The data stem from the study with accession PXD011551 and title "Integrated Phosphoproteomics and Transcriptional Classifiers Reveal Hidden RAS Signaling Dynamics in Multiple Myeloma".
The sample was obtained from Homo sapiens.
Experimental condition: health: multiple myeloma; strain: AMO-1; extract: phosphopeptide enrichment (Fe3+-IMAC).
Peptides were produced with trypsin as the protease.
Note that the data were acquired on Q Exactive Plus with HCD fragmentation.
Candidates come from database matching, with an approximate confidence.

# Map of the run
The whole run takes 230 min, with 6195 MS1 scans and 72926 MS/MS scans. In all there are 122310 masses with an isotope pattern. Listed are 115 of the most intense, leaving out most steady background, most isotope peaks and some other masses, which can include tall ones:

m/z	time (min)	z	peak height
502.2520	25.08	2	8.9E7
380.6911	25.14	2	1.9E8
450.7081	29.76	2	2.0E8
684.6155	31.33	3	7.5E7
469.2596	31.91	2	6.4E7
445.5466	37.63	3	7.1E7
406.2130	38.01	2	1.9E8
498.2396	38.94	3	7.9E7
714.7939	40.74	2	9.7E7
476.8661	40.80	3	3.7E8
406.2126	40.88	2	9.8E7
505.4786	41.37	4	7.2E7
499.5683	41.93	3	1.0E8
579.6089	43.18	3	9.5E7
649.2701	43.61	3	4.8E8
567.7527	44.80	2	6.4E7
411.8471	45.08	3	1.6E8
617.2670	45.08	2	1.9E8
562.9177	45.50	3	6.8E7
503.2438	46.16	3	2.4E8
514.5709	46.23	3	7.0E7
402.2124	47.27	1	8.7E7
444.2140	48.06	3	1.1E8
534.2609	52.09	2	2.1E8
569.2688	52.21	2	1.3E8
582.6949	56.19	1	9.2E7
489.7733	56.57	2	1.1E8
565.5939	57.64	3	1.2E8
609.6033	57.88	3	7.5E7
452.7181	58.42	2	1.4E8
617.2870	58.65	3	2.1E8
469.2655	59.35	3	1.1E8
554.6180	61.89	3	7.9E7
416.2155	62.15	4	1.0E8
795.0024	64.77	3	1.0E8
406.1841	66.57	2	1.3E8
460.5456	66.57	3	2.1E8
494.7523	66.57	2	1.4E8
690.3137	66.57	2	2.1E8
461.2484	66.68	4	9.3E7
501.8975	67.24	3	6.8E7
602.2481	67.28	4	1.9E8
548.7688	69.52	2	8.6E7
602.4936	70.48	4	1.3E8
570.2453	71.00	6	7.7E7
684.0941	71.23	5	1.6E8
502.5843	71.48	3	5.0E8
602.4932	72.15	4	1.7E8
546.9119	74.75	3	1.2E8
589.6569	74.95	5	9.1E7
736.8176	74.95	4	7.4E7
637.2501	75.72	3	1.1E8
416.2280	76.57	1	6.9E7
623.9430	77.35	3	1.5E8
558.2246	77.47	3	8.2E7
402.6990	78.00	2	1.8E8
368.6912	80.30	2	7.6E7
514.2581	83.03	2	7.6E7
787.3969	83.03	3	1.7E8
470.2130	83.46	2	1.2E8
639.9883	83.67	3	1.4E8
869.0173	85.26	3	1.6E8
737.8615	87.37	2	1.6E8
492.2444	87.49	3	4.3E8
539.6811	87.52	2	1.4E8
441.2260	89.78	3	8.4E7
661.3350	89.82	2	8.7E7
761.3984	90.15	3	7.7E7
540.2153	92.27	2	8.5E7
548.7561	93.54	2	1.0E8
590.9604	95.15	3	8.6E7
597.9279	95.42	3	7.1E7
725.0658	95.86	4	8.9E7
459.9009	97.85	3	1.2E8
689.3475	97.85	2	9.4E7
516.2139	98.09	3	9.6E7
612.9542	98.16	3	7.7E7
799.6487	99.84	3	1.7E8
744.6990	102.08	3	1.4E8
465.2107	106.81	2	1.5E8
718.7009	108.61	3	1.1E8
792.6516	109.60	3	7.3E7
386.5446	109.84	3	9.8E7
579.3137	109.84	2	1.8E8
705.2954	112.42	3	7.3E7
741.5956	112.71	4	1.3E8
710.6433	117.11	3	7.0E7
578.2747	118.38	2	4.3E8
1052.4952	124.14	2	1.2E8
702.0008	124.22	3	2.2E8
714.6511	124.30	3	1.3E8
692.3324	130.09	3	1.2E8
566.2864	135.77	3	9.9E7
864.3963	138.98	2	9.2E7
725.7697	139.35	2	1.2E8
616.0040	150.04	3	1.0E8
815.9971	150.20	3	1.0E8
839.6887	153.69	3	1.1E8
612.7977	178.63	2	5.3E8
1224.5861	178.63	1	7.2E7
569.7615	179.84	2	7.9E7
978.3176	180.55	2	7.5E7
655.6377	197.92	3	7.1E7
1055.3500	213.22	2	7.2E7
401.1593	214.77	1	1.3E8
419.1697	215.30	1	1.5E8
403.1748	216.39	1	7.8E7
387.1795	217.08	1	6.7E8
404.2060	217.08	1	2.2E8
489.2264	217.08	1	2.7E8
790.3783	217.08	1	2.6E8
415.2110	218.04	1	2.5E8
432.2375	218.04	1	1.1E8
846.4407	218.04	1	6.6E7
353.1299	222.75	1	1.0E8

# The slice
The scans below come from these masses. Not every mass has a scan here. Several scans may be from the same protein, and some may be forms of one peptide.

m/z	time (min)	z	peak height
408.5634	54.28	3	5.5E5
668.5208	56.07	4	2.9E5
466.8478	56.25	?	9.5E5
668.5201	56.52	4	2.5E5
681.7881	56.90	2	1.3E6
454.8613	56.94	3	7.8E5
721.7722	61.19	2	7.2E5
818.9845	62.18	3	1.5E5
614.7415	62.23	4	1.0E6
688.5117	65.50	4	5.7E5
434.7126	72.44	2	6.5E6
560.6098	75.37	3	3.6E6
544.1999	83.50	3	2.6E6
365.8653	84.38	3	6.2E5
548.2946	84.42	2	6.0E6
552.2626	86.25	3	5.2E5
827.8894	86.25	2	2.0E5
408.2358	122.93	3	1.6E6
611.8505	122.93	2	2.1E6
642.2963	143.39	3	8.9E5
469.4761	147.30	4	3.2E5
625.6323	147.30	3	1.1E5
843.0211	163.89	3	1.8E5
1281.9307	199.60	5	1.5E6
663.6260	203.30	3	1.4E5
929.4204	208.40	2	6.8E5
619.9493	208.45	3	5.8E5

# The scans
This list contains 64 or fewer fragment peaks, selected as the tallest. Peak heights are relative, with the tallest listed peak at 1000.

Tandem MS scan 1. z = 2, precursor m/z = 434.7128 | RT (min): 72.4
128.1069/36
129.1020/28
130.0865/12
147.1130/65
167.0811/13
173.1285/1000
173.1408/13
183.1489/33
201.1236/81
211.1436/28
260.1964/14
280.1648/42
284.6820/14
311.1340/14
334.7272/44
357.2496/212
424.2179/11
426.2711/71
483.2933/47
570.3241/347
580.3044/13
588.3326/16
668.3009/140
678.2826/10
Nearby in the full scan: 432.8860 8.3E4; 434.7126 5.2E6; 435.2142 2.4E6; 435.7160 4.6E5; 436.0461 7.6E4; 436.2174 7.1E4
Annotation: y1-H2O (129.1020), y1-NH3 (130.0865), y1 (147.1130), a2 (173.1285), internal PL-CO (183.1489), b2 (201.1236), internal PL (211.1436), y2 (260.1964), y3 (357.2496), y4-H3PO4 (426.2711), y5-H3PO4 (483.2933), y6-H3PO4 (570.3241), y6 (668.3009)
ID: SLSGS(+79.97)PLK - 95%
Source protein: Tyrosine-protein kinase BAZ1B (BAZ1B, Q9UIG0)

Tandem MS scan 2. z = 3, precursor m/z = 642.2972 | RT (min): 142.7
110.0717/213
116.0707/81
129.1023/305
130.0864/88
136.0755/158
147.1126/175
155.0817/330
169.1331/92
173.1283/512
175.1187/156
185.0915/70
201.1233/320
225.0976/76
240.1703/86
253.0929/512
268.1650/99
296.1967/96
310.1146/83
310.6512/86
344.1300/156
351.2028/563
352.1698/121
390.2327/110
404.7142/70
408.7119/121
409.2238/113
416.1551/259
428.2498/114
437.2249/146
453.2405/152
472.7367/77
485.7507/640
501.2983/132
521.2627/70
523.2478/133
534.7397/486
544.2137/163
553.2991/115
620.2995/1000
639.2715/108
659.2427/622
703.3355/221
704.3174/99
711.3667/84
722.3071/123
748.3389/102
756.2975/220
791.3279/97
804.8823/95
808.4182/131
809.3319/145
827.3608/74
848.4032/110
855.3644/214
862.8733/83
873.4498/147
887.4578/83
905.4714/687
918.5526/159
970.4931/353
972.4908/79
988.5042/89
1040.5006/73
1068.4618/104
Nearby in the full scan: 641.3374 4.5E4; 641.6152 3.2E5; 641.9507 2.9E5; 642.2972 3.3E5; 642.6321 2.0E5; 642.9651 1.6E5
Annotation: imm(H) (110.0717), y1-H2O (129.1023), y1-NH3 (130.0864), imm(Y) (136.0755), y1 (147.1126), a2 (173.1283), b2 (201.1233), b3-H2O (296.1967), internal GDH (310.1146), y4 (390.2327), y8 2+ (404.7142), y9 2+ (453.2405), y10-H2O 2+ (534.7397), y5 (553.2991), y7 (711.3667), y8 (808.4182), y16 2+ (862.8733), y9-H2O (887.4578), y9 (905.4714), y10-H3PO4 (988.5042)
ID: LSLEGDHST(+79.97)PPSAYGSVK - 70%; LSLEGDHS(+79.97)TPPSAYGSVK - 20%
Source protein: Annexin A2 (ANXA2, P07355) (or a close relative)

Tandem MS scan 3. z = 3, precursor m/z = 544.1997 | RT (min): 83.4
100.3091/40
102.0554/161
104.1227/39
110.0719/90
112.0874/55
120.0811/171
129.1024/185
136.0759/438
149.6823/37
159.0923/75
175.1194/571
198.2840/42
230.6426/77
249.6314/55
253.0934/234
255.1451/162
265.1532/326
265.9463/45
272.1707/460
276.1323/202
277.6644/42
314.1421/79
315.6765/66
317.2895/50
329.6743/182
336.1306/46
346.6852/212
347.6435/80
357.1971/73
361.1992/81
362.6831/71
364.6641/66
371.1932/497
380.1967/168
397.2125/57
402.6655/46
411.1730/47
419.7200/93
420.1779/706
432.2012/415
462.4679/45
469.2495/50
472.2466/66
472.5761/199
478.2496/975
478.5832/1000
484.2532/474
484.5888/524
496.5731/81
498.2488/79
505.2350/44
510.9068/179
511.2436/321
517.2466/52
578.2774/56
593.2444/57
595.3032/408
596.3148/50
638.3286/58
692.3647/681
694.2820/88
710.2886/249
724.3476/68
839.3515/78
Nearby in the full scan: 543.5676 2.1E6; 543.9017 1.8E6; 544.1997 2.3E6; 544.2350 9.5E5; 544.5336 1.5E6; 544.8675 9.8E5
Annotation: imm(E) (102.0554), imm(H) (110.0719), imm(R-NH3) (112.0874), imm(Y) (136.0759), y1 (175.1194), b2 (253.0934), y2-NH3 (255.1451), y2 (272.1707), b3-H3PO4 (336.1306), b7-H3PO4 2+ (347.6435), y6-H2O 2+ (411.1730), y6 2+ (420.1779), y3 (432.2012), b7-H3PO4 (694.2820), y5 (710.2886), y6 (839.3515)
ID: DHT(+79.97)VSGDEDYC(+57.02)PR - 60%; DHTVS(+79.97)GDEDYC(+57.02)PR - 40%
Source protein: Tyrosine-protein kinase BAZ1B (BAZ1B, Q9UIG0)

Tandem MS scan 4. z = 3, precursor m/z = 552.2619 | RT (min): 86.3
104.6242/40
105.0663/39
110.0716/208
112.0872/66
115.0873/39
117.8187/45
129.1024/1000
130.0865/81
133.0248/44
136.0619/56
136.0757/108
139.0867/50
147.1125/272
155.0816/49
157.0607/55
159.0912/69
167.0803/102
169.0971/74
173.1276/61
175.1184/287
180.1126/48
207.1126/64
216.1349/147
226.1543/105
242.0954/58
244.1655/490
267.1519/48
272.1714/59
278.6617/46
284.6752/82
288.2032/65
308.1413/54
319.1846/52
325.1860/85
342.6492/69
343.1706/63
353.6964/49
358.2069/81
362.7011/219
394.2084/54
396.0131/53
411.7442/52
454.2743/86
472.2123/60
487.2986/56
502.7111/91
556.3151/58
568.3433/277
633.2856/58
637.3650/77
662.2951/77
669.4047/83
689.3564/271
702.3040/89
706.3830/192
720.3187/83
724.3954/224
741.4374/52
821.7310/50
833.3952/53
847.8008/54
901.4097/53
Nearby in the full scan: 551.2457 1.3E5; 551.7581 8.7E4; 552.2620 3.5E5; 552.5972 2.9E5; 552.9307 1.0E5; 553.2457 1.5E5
Annotation: y1-H2O (129.1024), y1-NH3 (130.0865), y1 (147.1125), b2 (216.1349), y2-H2O (226.1543), y2 (244.1655), y5 2+ (284.6752), b6-H2O 2+ (308.1413), y6-H3PO4 2+ (319.1846), internal PLN (325.1860), y3 (358.2069), y7-H3PO4 2+ (362.7011), y5 (568.3433), b6 (633.2856), y6-H3PO4 (637.3650), b7-H2O (702.3040), b7 (720.3187), y7-H3PO4 (724.3954), b8 (833.3952)
ID: SKTDNSSLSS(+79.97)PLNPK - 95%
Source protein: Tyrosine-protein kinase BAZ1B (BAZ1B, Q9UIG0)

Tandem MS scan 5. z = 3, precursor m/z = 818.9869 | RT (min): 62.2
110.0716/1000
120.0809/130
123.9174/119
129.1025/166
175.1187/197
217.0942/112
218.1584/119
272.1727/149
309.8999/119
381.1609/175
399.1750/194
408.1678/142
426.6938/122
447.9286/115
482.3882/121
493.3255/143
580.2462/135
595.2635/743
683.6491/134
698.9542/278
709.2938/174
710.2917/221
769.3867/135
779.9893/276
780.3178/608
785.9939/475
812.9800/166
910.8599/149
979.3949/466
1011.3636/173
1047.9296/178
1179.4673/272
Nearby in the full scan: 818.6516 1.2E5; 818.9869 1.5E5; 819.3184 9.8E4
Annotation: imm(H) (110.0716), imm(F) (120.0809), y1 (175.1187), y2 (272.1727), b3-H2O (381.1609), b3 (399.1750), b9-H2O 2+ (580.2462), y4 (595.2635), y12-H3PO4 2+ (709.2938), y5 (710.2917), p-H3PO4 3+ (785.9939), p-NH3 3+ (812.9800), y15-H3PO4 2+ (910.8599), y16-H3PO4 2+ (979.3949), y17-H3PO4 2+ (1047.9296), y10-H3PO4 (1179.4673)
ID: FNHHC(+57.02)KDHTVS(+79.97)GDEDYC(+57.02)PR picked at isotope +1 - 65%; FNHHC(+57.02)KDHT(+79.97)VSGDEDYC(+57.02)PR picked at isotope +1 - 30%
Source protein: Tyrosine-protein kinase BAZ1B (BAZ1B, Q9UIG0)

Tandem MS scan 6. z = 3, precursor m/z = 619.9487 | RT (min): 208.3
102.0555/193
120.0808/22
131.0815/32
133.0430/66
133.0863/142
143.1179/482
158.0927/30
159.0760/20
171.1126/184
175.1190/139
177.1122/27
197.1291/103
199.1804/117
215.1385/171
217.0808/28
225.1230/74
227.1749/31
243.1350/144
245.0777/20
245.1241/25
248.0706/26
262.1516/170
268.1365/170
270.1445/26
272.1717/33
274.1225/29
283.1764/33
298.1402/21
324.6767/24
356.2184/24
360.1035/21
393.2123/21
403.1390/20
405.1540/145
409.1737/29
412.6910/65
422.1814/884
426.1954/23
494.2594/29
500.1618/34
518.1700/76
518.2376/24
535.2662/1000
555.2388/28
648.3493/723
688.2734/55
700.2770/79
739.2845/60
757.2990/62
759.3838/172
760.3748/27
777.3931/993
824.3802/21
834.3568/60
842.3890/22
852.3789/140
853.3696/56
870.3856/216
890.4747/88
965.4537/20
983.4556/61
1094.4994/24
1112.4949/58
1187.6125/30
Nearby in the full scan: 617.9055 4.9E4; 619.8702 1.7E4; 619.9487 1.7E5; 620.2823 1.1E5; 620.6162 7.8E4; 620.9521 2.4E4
Annotation: imm(E) (102.0555), internal GT-CO (131.0815), imm(C(cam)) (133.0430), a2 (143.1179), y1-NH3 (158.0927), internal GT (159.0760), b2 (171.1126), y1 (175.1190), internal LI-CO (199.1804), internal IE-CO (215.1385), internal TD (217.0808), internal IE-H2O (225.1230), internal LI (227.1749), internal IE (243.1350), internal DE (245.0777), y2-NH3 (245.1241), internal C(+57.02)S (248.0706), y2 (262.1516), y4 2+ (268.1365), internal IC(+57.02) (274.1225), y5 2+ (324.6767), internal LIE (356.2184), internal DED (360.1035), y3-NH3 (405.1540), y3 (422.1814), b5-H2O (426.1954), y4-NH3 (518.2376), y4 (535.2662), b6-H2O (555.2388), y5 (648.3493), b7 (688.2734), b8-H3PO4 (757.2990), y6-H2O (759.3838), y6 (777.3931), b9-H3PO4 (870.3856), y7 (890.4747), y10-H3PO4 (1187.6125)
ID: GLGTDEDS(+79.97)LIEIIC(+57.02)SR - 95%
Source protein: Annexin A2 (ANXA2, P07355) (or a close relative)

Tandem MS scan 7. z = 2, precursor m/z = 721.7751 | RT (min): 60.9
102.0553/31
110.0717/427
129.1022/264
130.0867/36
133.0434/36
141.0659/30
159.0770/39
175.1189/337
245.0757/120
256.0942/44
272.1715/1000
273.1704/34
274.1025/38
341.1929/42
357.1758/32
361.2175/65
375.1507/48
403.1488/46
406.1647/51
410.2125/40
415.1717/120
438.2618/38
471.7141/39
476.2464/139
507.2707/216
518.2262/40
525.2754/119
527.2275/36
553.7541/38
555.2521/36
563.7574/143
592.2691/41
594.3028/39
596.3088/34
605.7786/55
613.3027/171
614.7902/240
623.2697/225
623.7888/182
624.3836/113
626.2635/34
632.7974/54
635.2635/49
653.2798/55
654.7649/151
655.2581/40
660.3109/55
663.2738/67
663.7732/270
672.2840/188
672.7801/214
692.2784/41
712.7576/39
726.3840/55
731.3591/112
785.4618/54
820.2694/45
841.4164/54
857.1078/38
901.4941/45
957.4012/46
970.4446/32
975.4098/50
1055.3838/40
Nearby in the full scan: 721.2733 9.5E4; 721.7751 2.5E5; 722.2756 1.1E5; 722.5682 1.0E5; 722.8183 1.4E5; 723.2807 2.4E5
Annotation: imm(E) (102.0553), imm(H) (110.0717), b2-H2O (141.0659), b2 (159.0770), y1 (175.1189), b3-H2O (256.0942), y2 (272.1715), b3 (274.1025), y3-H3PO4 (341.1929), a4 (375.1507), b4 (403.1488), y7-H3PO4 2+ (415.1717), y8-H3PO4 2+ (471.7141), y5-H3PO4 (525.2754), b6 (653.2798), p-H3PO4 2+ (672.7801), y6-H3PO4 (692.2784), p-H2O 2+ (712.7576)
ID: GTDELHS(+79.97)PSS(+79.97)PR - 98%
Source protein: Tumor protein p53-inducible nuclear protein 1 (TP53INP1, Q96A56)

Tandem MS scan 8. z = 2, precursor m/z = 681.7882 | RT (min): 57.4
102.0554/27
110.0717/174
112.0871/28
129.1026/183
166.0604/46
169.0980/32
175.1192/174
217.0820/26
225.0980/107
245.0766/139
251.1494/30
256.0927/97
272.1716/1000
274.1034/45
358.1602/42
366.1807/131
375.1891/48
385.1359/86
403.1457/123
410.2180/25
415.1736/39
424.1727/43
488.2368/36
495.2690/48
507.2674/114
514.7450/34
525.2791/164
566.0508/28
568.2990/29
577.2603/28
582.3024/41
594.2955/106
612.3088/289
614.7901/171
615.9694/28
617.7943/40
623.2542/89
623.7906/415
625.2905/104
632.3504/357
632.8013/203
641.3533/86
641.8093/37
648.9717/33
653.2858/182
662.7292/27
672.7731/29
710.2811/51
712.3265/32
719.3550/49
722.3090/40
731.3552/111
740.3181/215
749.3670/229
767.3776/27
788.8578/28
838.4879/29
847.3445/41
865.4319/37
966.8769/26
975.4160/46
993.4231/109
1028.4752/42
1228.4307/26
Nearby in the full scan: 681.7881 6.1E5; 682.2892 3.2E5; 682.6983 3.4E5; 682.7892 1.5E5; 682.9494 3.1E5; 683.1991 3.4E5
Compared with scan 7, the neutral mass is about 79.97 Da lighter. Recurring here: that scan's b3, b4, b6, y1 and y2.
Annotation: imm(E) (102.0554), imm(H) (110.0717), imm(R-NH3) (112.0871), y1 (175.1192), internal TD (217.0820), internal HS (225.0980), internal DE (245.0766), internal LH (251.1494), b3-H2O (256.0927), y2 (272.1716), b3 (274.1034), internal DEL (358.1602), y7-H3PO4 2+ (375.1891), b4-H2O (385.1359), b4 (403.1457), y7-H2O 2+ (415.1736), y7 2+ (424.1727), y5-H3PO4 (525.2791), y6-H3PO4 (612.3088), y5 (623.2542), a6 (625.2905), p-H3PO4 2+ (632.8013), b6 (653.2858), p-H2O 2+ (672.7731), y6 (710.2811), a7 (712.3265), b7-H2O (722.3090), b7 (740.3181), y7-H3PO4 (749.3670), y7 (847.3445), b10-H3PO4 (993.4231)
ID: GTDELHSPSS(+79.97)PR - 95%; GTDELHSPS(+79.97)SPR - 5%
Source protein: Tumor protein p53-inducible nuclear protein 1 (TP53INP1, Q96A56)

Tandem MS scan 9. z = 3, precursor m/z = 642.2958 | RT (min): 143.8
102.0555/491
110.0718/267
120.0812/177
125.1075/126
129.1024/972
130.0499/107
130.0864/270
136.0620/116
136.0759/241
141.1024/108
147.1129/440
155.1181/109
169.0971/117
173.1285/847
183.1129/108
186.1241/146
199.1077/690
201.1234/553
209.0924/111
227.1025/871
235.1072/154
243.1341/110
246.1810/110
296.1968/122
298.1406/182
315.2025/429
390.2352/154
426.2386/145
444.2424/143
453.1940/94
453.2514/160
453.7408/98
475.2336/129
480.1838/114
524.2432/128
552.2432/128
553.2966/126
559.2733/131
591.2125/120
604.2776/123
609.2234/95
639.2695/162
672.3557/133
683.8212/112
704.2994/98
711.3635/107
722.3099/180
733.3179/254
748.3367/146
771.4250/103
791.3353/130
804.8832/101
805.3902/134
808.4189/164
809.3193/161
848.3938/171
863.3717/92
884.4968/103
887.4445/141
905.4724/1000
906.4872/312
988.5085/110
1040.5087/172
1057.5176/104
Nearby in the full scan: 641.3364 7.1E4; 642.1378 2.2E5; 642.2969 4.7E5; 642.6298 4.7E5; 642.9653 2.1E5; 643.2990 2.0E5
Annotation: imm(E) (102.0555), imm(H) (110.0718), y1-H2O (129.1024), y1-NH3 (130.0864), imm(Y) (136.0759), y1 (147.1129), a2 (173.1285), b2-H2O (183.1129), b2 (201.1234), internal AY (235.1072), internal LE (243.1341), y2 (246.1810), b3-H2O (296.1968), y3-H2O (315.2025), y4 (390.2352), y5 (553.2966), y13-H2O 2+ (704.2994), y7 (711.3635), y8 (808.4189), y9 (905.4724), y10-H3PO4 (988.5085)
ID: LSLEGDHST(+79.97)PPSAYGSVK - 80%; LSLEGDHS(+79.97)TPPSAYGSVK - 15%
Source protein: Annexin A2 (ANXA2, P07355) (or a close relative)

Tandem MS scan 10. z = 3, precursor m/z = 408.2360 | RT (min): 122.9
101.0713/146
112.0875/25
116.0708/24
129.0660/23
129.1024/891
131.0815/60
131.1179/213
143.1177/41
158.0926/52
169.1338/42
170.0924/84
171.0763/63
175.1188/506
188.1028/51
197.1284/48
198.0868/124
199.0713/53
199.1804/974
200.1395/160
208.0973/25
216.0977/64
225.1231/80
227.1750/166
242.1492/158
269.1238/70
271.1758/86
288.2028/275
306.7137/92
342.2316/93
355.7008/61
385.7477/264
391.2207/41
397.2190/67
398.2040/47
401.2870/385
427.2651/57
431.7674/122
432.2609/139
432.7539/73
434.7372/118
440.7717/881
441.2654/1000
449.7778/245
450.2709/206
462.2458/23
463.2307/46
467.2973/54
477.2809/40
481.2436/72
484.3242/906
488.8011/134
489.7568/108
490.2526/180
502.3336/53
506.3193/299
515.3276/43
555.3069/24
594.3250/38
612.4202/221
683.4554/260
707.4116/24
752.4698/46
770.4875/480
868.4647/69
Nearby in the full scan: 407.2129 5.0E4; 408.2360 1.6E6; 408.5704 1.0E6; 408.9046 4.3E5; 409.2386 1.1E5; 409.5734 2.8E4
Annotation: imm(Q) (101.0713), imm(R-NH3) (112.0875), y1-NH3 (158.0926), y1 (175.1188), internal QS-CO (188.1028), internal QS-H2O (198.0868), a2 (199.1804), internal AK (200.1395), internal QS (216.0977), b2 (227.1750), internal LQ (242.1492), y2-NH3 (271.1758), y2 (288.2028), y5-H3PO4 2+ (306.7137), y6-H3PO4 2+ (342.2316), y5 2+ (355.7008), y7-H3PO4 2+ (385.7477), y6 2+ (391.2207), y3 (401.2870), y7 2+ (434.7372), y8-H3PO4 2+ (449.7778), y4-H3PO4 (484.3242), y8-H2O 2+ (489.7568), y8-NH3 2+ (490.2526), y9-H3PO4 2+ (506.3193), y9 2+ (555.3069), y5-H3PO4 (612.4202), y6-H3PO4 (683.4554), y7-H3PO4 (770.4875), y7 (868.4647)
ID: LLQSAKT(+79.97)ILR - 99%
Source protein: Eukaryotic elongation factor 2 kinase (EEF2K, O00418)

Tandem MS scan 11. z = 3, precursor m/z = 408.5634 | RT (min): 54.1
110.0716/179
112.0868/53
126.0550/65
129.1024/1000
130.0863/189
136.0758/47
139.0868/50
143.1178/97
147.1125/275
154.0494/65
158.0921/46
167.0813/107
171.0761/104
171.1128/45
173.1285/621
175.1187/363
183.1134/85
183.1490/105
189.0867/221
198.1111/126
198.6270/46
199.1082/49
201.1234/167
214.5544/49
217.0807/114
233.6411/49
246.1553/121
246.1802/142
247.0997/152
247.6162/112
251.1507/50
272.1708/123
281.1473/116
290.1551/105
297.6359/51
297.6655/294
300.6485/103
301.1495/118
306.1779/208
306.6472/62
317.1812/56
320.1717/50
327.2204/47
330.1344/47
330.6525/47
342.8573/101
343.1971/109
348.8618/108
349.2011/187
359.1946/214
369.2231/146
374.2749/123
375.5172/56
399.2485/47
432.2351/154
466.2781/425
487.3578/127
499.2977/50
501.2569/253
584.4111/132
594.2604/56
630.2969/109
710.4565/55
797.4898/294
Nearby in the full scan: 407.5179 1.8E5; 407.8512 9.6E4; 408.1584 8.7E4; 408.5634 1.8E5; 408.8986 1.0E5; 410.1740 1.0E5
Annotation: y1-H2O (129.1024), y1-NH3 (130.0863), y1 (147.1125), b2-NH3 (199.1082), y2 (246.1802), b7-H3PO4 2+ (320.1717), y6-H3PO4 2+ (327.2204), y3 (374.2749), y8-H3PO4 2+ (399.2485), y4 (487.3578), y5 (584.4111), y7-H3PO4 (710.4565), y8-H3PO4 (797.4898)
ID: KSLSGS(+79.97)PLKVK - 95%
Source protein: Tyrosine-protein kinase BAZ1B (BAZ1B, Q9UIG0)

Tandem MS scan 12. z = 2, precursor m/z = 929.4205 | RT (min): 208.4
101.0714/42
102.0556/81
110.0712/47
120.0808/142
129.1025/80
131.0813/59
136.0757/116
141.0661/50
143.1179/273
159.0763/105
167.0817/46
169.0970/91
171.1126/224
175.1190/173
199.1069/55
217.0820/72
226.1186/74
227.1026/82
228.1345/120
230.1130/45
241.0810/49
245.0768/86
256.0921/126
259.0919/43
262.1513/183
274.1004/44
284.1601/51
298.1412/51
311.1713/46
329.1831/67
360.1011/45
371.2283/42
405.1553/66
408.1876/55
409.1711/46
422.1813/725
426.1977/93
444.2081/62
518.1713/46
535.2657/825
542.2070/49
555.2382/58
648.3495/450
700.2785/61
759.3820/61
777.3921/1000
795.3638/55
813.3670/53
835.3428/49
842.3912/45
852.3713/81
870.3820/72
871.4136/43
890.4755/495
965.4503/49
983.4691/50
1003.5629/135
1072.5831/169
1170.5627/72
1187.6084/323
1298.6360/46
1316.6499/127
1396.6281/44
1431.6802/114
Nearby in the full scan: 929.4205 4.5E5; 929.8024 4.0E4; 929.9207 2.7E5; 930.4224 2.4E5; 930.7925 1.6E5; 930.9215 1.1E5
The same neutral mass as scan 6, at another charge and at about the same time. The peaks in common include scan 6's b2, y1, y2, y3, y4, y5, y6 and y7.
Annotation: imm(E) (102.0556), internal GT-CO (131.0813), internal GT-H2O (141.0661), a2 (143.1179), internal GT (159.0763), b2 (171.1126), y1 (175.1190), internal TD (217.0820), b3 (228.1345), internal DE (245.0768), y2 (262.1513), b4-H2O (311.1713), b4 (329.1831), internal DED (360.1011), y3-NH3 (405.1553), y3 (422.1813), b5-H2O (426.1977), b5 (444.2081), y4 (535.2657), b6-H2O (555.2382), y5 (648.3495), y6-H2O (759.3820), y6 (777.3921), b9-H3PO4 (870.3820), y7 (890.4755), b10-H3PO4 (983.4691), y8 (1003.5629), y9-H3PO4 (1072.5831), y9 (1170.5627), y10-H3PO4 (1187.6084), y11-H3PO4 (1316.6499), y11-H2O (1396.6281), y12-H3PO4 (1431.6802)
ID: GLGTDEDS(+79.97)LIEIIC(+57.02)SR - 99%
Source protein: Annexin A2 (ANXA2, P07355) (or a close relative)

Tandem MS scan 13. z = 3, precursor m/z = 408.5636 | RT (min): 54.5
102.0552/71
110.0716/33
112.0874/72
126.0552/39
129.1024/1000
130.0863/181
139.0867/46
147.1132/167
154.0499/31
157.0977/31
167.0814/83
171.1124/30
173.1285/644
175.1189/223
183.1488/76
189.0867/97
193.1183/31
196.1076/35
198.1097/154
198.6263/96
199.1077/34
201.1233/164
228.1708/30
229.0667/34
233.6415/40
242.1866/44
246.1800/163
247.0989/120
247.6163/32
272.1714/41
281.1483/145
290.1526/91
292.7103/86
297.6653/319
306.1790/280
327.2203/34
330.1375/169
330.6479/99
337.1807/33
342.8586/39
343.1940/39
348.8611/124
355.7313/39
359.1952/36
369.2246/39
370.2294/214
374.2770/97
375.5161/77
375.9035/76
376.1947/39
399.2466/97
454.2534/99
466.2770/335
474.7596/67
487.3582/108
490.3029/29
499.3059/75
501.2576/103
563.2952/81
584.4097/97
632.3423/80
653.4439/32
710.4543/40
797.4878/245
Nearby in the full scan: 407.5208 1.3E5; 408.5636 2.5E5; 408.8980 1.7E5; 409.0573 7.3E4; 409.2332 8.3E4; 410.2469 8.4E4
Same precursor as scan 11 and at about the same time. Recurring here: that scan's y1, y2, y3, y4 and y5.
Annotation: y1-H2O (129.1024), y1-NH3 (130.0863), y1 (147.1132), b2-NH3 (199.1077), y2-H2O (228.1708), y2 (246.1800), y5 2+ (292.7103), y6-H3PO4 2+ (327.2203), y7-H3PO4 2+ (355.7313), y3 (374.2770), p-H3PO4 3+ (375.9035), y8-H3PO4 2+ (399.2466), y4 (487.3582), b10-H3PO4 2+ (490.3029), y10-H3PO4 2+ (499.3059), y5 (584.4097), y6-H3PO4 (653.4439), y7-H3PO4 (710.4543), y8-H3PO4 (797.4878)
ID: KSLSGS(+79.97)PLKVK - 99%
Source protein: Tyrosine-protein kinase BAZ1B (BAZ1B, Q9UIG0)

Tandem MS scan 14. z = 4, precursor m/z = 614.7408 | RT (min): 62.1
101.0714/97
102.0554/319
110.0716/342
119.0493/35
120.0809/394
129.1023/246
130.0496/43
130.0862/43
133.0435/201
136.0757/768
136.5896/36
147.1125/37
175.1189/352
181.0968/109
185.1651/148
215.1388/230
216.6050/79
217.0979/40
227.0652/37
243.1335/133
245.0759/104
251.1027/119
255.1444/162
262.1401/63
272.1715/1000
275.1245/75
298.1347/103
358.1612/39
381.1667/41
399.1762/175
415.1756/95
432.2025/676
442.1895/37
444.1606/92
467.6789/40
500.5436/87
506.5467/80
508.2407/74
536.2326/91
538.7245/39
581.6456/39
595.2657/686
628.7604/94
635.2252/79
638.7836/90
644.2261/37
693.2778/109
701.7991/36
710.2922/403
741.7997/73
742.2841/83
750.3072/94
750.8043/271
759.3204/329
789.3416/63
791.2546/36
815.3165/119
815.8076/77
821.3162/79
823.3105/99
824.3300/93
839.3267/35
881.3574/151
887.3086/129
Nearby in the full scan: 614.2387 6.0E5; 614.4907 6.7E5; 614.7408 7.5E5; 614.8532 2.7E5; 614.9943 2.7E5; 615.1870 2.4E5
Annotation: imm(E) (102.0554), imm(H) (110.0716), imm(F) (120.0809), imm(C(cam)) (133.0435), imm(Y) (136.0757), y2 2+ (136.5896), y1 (175.1189), y3 2+ (216.6050), internal DE-H2O (227.0652), internal DE (245.0759), y2-NH3 (255.1444), y2 (272.1715), internal HH (275.1245), y4 2+ (298.1347), b3-H2O (381.1667), b3 (399.1762), y3-NH3 (415.1756), y3 (432.2025), a4 (508.2407), b4 (536.2326), b8 2+ (538.7245), y4 (595.2657), b10 2+ (638.7836), y5-NH3 (693.2778), b12-H3PO4 2+ (701.7991), y5 (710.2922), b12-H2O 2+ (741.7997), b12-NH3 2+ (742.2841), b12 2+ (750.8043), b13-H3PO4 2+ (759.3204), y13 2+ (815.8076), y6-H2O (821.3162), y6 (839.3267), b15-H3PO4 2+ (881.3574)
ID: FNHHC(+57.02)KDHTVS(+79.97)GDEDYC(+57.02)PR picked at isotope +2 - 85%; FNHHC(+57.02)KDHT(+79.97)VSGDEDYC(+57.02)PR picked at isotope +2 - 10%
Source protein: Tyrosine-protein kinase BAZ1B (BAZ1B, Q9UIG0)

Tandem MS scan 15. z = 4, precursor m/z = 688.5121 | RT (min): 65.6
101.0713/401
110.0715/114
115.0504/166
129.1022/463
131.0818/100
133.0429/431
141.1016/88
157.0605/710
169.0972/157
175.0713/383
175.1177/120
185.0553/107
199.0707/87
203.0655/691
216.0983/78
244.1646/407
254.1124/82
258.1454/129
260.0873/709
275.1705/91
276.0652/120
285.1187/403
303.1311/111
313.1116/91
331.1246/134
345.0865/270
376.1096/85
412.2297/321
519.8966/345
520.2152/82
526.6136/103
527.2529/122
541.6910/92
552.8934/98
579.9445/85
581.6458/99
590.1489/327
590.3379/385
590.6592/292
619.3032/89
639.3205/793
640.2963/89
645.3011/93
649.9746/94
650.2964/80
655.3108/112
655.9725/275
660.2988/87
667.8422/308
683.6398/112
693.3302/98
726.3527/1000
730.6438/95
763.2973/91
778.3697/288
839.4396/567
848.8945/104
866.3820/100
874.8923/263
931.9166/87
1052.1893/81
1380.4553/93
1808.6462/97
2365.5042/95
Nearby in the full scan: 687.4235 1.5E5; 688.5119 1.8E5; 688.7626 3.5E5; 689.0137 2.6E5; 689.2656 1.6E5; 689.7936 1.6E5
Annotation: imm(Q) (101.0713), imm(H) (110.0715), y1-H2O (129.1022), imm(C(cam)) (133.0429), a2 (175.0713), b2-H2O (185.0553), b2 (203.0655), y2-NH3 (258.1454), b3 (260.0873), y2 (275.1705), a4 (303.1311), b4-H2O (313.1116), b4 (331.1246), y3 (412.2297), y4 (527.2529), y11-H3PO4 2+ (619.3032), y5 (655.3108), y6 (726.3527), y7 (839.4396), y15-H3PO4 2+ (848.8945)
ID: SDGAC(+57.02)DS(+79.97)PSSDKENS(+79.97)SQIAQDHQK - 40%; SDGAC(+57.02)DS(+79.97)PSSDKENSS(+79.97)QIAQDHQK - 20%; SDGAC(+57.02)DS(+79.97)PSS(+79.97)DKENSSQIAQDHQK - 10%; SDGAC(+57.02)DSPS(+79.97)SDKENS(+79.97)SQIAQDHQK - 10%
Source protein: Tyrosine-protein kinase BAZ1B (BAZ1B, Q9UIG0)

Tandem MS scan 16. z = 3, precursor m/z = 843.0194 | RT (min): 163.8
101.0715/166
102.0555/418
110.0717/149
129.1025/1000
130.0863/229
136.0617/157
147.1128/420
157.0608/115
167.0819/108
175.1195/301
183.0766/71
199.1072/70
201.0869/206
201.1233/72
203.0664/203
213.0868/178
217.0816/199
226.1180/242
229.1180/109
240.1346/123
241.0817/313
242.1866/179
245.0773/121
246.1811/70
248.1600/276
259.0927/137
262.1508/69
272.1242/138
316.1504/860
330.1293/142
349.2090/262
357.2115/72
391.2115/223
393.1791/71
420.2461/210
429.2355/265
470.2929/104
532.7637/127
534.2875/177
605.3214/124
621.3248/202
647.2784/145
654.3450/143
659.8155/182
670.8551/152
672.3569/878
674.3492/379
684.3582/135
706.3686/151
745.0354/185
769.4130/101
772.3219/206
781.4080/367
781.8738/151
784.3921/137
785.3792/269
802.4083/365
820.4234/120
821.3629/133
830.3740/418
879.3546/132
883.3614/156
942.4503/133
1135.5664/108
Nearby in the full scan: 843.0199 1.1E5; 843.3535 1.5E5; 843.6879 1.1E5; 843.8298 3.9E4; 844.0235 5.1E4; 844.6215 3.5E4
Annotation: imm(Q) (101.0715), imm(E) (102.0555), y1-H2O (129.1025), y1-NH3 (130.0863), y1 (147.1128), internal EA-H2O (183.0766), internal EA (201.0869), internal DI-CO (201.1233), b2 (203.0664), internal DP (213.0868), internal DI (229.1180), internal LK (242.1866), y2 (248.1600), b3 (316.1504), y3 (349.2090), internal LKD (357.2115), y4 (420.2461), b4 (429.2355), b10-H3PO4 2+ (532.7637), y5 (534.2875), y6 (605.3214), b6-H2O (654.3450), b6 (672.3569), y7-H3PO4 (674.3492), b7 (769.4130), y7 (772.3219), y8-H3PO4 (802.4083), y16-H3PO4 2+ (879.3546), y8-NH3 (883.3614), b11-H3PO4 (1135.5664)
ID: SDILKDPPS(+79.97)EANS(+79.97)IQS(+79.97)ANATTK - 95%
Source protein: RING1 and YY1-binding protein (RYBP, Q8N488)

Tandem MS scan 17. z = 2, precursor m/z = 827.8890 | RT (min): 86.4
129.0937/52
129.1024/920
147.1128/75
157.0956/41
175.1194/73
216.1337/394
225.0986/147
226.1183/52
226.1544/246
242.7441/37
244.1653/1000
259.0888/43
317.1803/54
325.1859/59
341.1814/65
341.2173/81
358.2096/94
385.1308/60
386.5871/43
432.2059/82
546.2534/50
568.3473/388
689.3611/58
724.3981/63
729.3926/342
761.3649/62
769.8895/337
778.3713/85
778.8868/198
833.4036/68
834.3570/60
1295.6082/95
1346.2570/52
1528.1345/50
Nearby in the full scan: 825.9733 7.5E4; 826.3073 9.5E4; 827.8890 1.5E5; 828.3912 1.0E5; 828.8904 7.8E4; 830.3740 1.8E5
Same neutral mass as scan 4, in a different charge state and at about the same time. Shared peaks include that scan's b2, b8, y1, y2, y3 and y5.
Annotation: y1-H2O (129.1024), y1 (147.1128), b2 (216.1337), y2-H2O (226.1544), y2 (244.1653), b3 (317.1803), internal PLN (325.1859), y3-NH3 (341.1814), y3 (358.2096), b4 (432.2059), b5 (546.2534), y5 (568.3473), y7-H3PO4 (724.3981), p-H3PO4 2+ (778.8868), b8 (833.4036)
ID: SKTDNSSLSS(+79.97)PLNPK - 80%; SKTDNSSLS(+79.97)SPLNPK - 15%
Source protein: Tyrosine-protein kinase BAZ1B (BAZ1B, Q9UIG0)

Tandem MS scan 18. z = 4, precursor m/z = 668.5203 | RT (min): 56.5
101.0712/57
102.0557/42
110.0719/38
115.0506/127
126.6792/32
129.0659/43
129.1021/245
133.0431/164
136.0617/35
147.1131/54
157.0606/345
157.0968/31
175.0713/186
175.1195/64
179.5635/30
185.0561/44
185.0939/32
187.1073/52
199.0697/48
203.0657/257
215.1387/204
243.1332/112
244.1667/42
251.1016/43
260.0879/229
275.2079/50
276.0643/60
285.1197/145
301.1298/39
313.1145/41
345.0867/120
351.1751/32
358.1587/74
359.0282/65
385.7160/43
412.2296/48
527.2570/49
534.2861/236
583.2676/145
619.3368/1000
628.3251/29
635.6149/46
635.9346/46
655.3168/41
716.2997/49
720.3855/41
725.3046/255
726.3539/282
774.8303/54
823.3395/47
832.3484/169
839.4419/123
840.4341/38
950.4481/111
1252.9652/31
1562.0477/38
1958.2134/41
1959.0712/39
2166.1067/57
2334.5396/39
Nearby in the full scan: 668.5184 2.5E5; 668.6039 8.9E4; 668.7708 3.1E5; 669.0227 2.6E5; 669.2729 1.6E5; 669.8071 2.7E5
Annotation: imm(Q) (101.0712), imm(E) (102.0557), imm(H) (110.0719), y1-H2O (129.1021), imm(C(cam)) (133.0431), y1 (147.1131), a2 (175.0713), b2-H2O (185.0561), b2 (203.0657), b3 (260.0879), b4-H2O (313.1145), y3 (412.2296), y4 (527.2570), y5 (655.3168), y6 (726.3539), y7 (839.4419)
ID: SDGAC(+57.02)DS(+79.97)PSSDKENSSQIAQDHQK - 50%; SDGAC(+57.02)DSPSSDKENS(+79.97)SQIAQDHQK - 10%; SDGAC(+57.02)DSPSS(+79.97)DKENSSQIAQDHQK - 10%; SDGAC(+57.02)DSPS(+79.97)SDKENSSQIAQDHQK - 10%
Source protein: Tyrosine-protein kinase BAZ1B (BAZ1B, Q9UIG0), if the peptide is right

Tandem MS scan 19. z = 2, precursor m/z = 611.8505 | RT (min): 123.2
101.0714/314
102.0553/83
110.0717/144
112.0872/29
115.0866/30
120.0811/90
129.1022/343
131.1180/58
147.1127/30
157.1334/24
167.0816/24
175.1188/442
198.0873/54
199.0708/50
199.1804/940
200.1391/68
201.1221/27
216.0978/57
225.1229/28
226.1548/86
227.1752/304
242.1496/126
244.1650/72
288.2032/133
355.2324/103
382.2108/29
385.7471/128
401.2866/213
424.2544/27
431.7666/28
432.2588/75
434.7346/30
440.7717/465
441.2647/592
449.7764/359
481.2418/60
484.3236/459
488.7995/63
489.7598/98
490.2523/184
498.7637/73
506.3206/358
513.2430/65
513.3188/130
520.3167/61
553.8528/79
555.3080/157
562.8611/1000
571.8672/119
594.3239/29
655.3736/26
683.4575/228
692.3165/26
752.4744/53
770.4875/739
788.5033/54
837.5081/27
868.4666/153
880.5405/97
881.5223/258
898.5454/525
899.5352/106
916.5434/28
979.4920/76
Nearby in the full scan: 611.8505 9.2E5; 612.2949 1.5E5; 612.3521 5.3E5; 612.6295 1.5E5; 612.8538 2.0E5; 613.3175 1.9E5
The same neutral mass as scan 10, at another charge and at about the same time. Recurring here: that scan's b2, y1, y2, y3, y7, y7 2+ and y9 2+.
Annotation: imm(Q) (101.0714), imm(R-NH3) (112.0872), y1 (175.1188), internal QS-H2O (198.0873), a2 (199.1804), internal AK (200.1391), internal QS (216.0978), b2 (227.1752), internal LQ (242.1496), y2 (288.2032), b3 (355.2324), y6-H2O 2+ (382.2108), y7-H3PO4 2+ (385.7471), y3 (401.2866), b4-H2O (424.2544), y7 2+ (434.7346), y8-H3PO4 2+ (449.7764), y4-H3PO4 (484.3236), y8-H2O 2+ (489.7598), y8-NH3 2+ (490.2523), y8 2+ (498.7637), y9-H3PO4 2+ (506.3206), y9 2+ (555.3080), p-H3PO4 2+ (562.8611), y6-H3PO4 (683.4575), y7-H3PO4 (770.4875), y7 (868.4666), y8-H3PO4 (898.5454), y8-NH3 (979.4920)
ID: LLQSAKT(+79.97)ILR - 99%
Source protein: Eukaryotic elongation factor 2 kinase (EEF2K, O00418)

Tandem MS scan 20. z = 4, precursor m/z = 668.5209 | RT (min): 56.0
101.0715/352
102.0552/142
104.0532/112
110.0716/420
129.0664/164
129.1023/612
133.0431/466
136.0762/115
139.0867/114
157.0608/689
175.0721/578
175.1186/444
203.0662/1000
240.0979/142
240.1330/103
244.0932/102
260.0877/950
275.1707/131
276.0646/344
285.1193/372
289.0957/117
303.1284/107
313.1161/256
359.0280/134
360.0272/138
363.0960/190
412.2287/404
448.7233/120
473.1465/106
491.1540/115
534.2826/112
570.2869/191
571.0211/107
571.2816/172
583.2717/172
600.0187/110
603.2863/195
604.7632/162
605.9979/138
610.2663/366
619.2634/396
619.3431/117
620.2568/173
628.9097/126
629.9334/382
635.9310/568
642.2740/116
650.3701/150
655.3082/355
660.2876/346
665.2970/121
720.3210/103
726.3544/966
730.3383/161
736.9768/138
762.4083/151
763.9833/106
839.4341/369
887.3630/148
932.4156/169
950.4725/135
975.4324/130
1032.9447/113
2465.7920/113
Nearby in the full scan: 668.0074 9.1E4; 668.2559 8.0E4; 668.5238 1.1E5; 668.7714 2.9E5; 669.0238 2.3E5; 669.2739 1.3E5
Annotation: imm(Q) (101.0715), imm(E) (102.0552), imm(H) (110.0716), y1-H2O (129.1023), imm(C(cam)) (133.0431), a2 (175.0721), b2 (203.0662), internal DGA (244.0932), b3 (260.0877), y2 (275.1707), internal SSQ-H2O (285.1193), internal GAC(+57.02) (289.0957), internal SSQ (303.1284), b4-H2O (313.1161), y3 (412.2287), b5-H2O (473.1465), b5 (491.1540), y10 2+ (571.2816), y5 (655.3082), y6 (726.3544), y7 (839.4341), y8-NH3 (950.4725)
ID: SDGAC(+57.02)DS(+79.97)PSSDKENSSQIAQDHQK - 55%; SDGAC(+57.02)DSPS(+79.97)SDKENSSQIAQDHQK - 20%; SDGAC(+57.02)DSPSS(+79.97)DKENSSQIAQDHQK - 15%
Source protein: Tyrosine-protein kinase BAZ1B (BAZ1B, Q9UIG0)

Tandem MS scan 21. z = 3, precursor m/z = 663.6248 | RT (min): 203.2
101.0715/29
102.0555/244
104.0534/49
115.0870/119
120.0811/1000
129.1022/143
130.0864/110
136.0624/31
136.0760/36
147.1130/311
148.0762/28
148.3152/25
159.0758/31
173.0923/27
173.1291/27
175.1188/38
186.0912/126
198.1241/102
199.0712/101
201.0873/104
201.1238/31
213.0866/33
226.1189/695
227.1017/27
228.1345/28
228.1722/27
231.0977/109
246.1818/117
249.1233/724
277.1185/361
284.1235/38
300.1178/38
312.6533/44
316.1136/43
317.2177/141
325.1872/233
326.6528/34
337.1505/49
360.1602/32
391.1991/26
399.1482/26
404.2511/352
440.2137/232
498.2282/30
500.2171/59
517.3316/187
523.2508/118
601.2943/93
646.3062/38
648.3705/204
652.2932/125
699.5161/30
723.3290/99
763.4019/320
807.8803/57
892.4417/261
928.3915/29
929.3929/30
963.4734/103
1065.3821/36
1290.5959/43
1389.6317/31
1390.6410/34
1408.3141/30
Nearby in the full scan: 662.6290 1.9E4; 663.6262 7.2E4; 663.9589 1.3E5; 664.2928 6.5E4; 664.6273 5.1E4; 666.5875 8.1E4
Annotation: imm(Q) (101.0715), imm(E) (102.0555), imm(M) (104.0534), imm(F) (120.0811), y1-H2O (129.1022), y1-NH3 (130.0864), y1 (147.1130), internal SA (159.0758), internal EA-CO (173.0923), internal IS-CO (173.1291), internal PQ-CO (198.1241), internal EA (201.0873), internal IS (201.1238), internal PQ (226.1189), internal EP (227.1017), internal QV (228.1345), y2-H2O (228.1722), y2 (246.1818), a2 (249.1233), b2 (277.1185), internal AED (316.1136), y3 (317.2177), internal PQV (325.1872), internal DMI (360.1602), y4 (404.2511), internal PQVD (440.2137), y5 (517.3316), b5 (601.2943), y6 (648.3705), y7 (763.4019), y15-H3PO4 2+ (807.8803), y8 (892.4417), b8-H3PO4 (928.3915), b8-H3PO4 13C (929.3929), y9 (963.4734), y12-H3PO4 (1290.5959), y13-H3PO4 (1389.6317), y13-H3PO4 13C (1390.6410)
ID: FEPQVDT(+79.97)EAEDMISAVK - 99%
Source protein: Tyrosine-protein kinase BAZ1B (BAZ1B, Q9UIG0)

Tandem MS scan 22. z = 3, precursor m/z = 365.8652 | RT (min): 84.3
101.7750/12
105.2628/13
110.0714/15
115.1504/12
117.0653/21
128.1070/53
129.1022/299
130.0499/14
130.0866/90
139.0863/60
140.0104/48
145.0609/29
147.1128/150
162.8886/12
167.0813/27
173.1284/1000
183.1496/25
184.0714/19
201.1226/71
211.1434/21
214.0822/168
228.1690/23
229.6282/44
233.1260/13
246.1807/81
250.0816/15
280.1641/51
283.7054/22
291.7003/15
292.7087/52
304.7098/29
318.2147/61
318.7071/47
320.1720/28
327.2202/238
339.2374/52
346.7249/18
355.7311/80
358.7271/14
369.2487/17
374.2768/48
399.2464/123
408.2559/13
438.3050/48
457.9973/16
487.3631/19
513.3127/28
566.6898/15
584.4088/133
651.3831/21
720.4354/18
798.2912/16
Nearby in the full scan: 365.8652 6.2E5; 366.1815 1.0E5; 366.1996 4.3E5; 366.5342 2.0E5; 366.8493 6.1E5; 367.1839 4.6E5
Relative to scan 11, this peptide measures about 128.09 Da lighter. Recurring here: that scan's y1, y2, y3, y4 and y5.
Annotation: internal SG-CO (117.0653), y1-H2O (129.1022), y1-NH3 (130.0866), internal SG (145.0609), y1 (147.1128), a2 (173.1284), internal PL-CO (183.1496), b2 (201.1226), internal PL (211.1434), y2-H2O (228.1690), y2 (246.1807), y5 2+ (292.7087), y6-H3PO4 2+ (327.2202), internal PLK (339.2374), y7-H3PO4 2+ (355.7311), y3 (374.2768), y8-H3PO4 2+ (399.2464), internal PLKV (438.3050), y4 (487.3631), y5 (584.4088)
ID: SLSGS(+79.97)PLKVK - 99%
Source protein: Tyrosine-protein kinase BAZ1B (BAZ1B, Q9UIG0)

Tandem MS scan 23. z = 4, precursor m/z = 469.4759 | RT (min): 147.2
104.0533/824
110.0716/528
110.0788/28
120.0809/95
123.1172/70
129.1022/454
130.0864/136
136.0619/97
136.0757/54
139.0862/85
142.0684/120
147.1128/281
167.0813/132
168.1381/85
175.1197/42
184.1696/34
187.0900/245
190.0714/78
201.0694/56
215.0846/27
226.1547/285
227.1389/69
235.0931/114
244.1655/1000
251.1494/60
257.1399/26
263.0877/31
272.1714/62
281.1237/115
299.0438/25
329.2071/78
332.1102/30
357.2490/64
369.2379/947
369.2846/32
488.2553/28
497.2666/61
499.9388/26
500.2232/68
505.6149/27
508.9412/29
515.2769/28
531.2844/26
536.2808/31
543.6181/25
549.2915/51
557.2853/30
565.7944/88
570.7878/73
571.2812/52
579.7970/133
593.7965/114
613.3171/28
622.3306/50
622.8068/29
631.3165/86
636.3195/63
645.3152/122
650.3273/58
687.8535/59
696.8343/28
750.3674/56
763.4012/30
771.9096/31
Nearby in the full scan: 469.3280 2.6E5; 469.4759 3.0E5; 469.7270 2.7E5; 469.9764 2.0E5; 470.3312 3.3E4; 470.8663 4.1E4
Annotation: imm(M) (104.0533), imm(H) (110.0716), imm(F) (120.0809), y1-H2O (129.1022), y1-NH3 (130.0864), y1 (147.1128), y2-H2O (226.1547), y2-NH3 (227.1389), a2 (235.0931), y2 (244.1655), internal LH (251.1494), b2 (263.0877), internal MS(+79.97) (299.0438), b3-H3PO4 (332.1102), y3 (357.2490), y8 2+ (497.2666), internal HTNF (500.2232)
ID: MMS(+79.97)PNKLHTNFHIPK - 85%; MMSPNKLHT(+79.97)NFHIPK - 5%
Source protein: Tyrosine-protein kinase BAZ1B (BAZ1B, Q9UIG0)

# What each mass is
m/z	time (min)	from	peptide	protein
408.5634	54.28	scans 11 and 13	KSLSGS(+79.97)PLKVK	BAZ1B
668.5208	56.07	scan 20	SDGAC(+57.02)DS(+79.97)PSSDKENSSQIAQDHQK (site uncertain)	BAZ1B
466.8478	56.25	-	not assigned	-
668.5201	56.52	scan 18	SDGAC(+57.02)DS(+79.97)PSSDKENSSQIAQDHQK (only a guess)	BAZ1B, if the peptide is right
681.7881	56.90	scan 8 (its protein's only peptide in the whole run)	GTDELHSPSS(+79.97)PR (site uncertain)	TP53INP1 (rests on one peptide)
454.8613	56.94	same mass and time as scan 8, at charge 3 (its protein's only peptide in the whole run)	GTDELHSPSS(+79.97)PR (site uncertain)	TP53INP1 (rests on one peptide)
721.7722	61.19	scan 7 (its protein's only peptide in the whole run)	GTDELHS(+79.97)PSS(+79.97)PR	TP53INP1 (rests on one peptide)
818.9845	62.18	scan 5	FNHHC(+57.02)KDHTVS(+79.97)GDEDYC(+57.02)PR picked at isotope +1 (site uncertain)	BAZ1B
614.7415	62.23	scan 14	FNHHC(+57.02)KDHTVS(+79.97)GDEDYC(+57.02)PR picked at isotope +2 (site uncertain)	BAZ1B
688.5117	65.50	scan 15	SDGAC(+57.02)DS(+79.97)PSSDKENS(+79.97)SQIAQDHQK (site uncertain)	BAZ1B
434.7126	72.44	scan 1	SLSGS(+79.97)PLK	BAZ1B
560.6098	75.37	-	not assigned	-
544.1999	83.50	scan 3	DHT(+79.97)VSGDEDYC(+57.02)PR (site uncertain)	BAZ1B
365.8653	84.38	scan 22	SLSGS(+79.97)PLKVK	BAZ1B
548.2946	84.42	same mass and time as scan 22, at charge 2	SLSGS(+79.97)PLKVK	BAZ1B
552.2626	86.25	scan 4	SKTDNSSLSS(+79.97)PLNPK	BAZ1B
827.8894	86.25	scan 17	SKTDNSSLSS(+79.97)PLNPK (site uncertain)	BAZ1B
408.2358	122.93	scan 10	LLQSAKT(+79.97)ILR	EEF2K
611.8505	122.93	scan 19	LLQSAKT(+79.97)ILR	EEF2K
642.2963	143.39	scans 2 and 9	LSLEGDHST(+79.97)PPSAYGSVK (site uncertain)	ANXA2 (or a close relative)
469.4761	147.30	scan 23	MMS(+79.97)PNKLHTNFHIPK (site uncertain)	BAZ1B
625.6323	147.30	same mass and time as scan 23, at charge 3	MMS(+79.97)PNKLHTNFHIPK (site uncertain)	BAZ1B
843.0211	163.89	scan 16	SDILKDPPS(+79.97)EANS(+79.97)IQS(+79.97)ANATTK	RYBP
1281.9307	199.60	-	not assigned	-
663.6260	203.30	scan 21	FEPQVDT(+79.97)EAEDMISAVK	BAZ1B
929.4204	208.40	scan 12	GLGTDEDS(+79.97)LIEIIC(+57.02)SR	ANXA2 (or a close relative)
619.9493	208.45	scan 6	GLGTDEDS(+79.97)LIEIIC(+57.02)SR	ANXA2 (or a close relative)

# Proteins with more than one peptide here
- Scans 1, 3, 4, 5, 11, 13, 14, 15, 17, 20, 21, 22 and 23: 9 peptides of Tyrosine-protein kinase BAZ1B (BAZ1B, Q9UIG0). These scans cover residues 152-175, 321-335, 344-354, 372-386, 827-843 and 937-955 of its 1483 residues. Scan 18 may belong here too.
- Scans 2, 6, 9 and 12: 2 peptides of Annexin A2 (ANXA2, P07355). These scans cover residues 11-28 and 120-135 of its 339 residues. Each could also come from a close relative.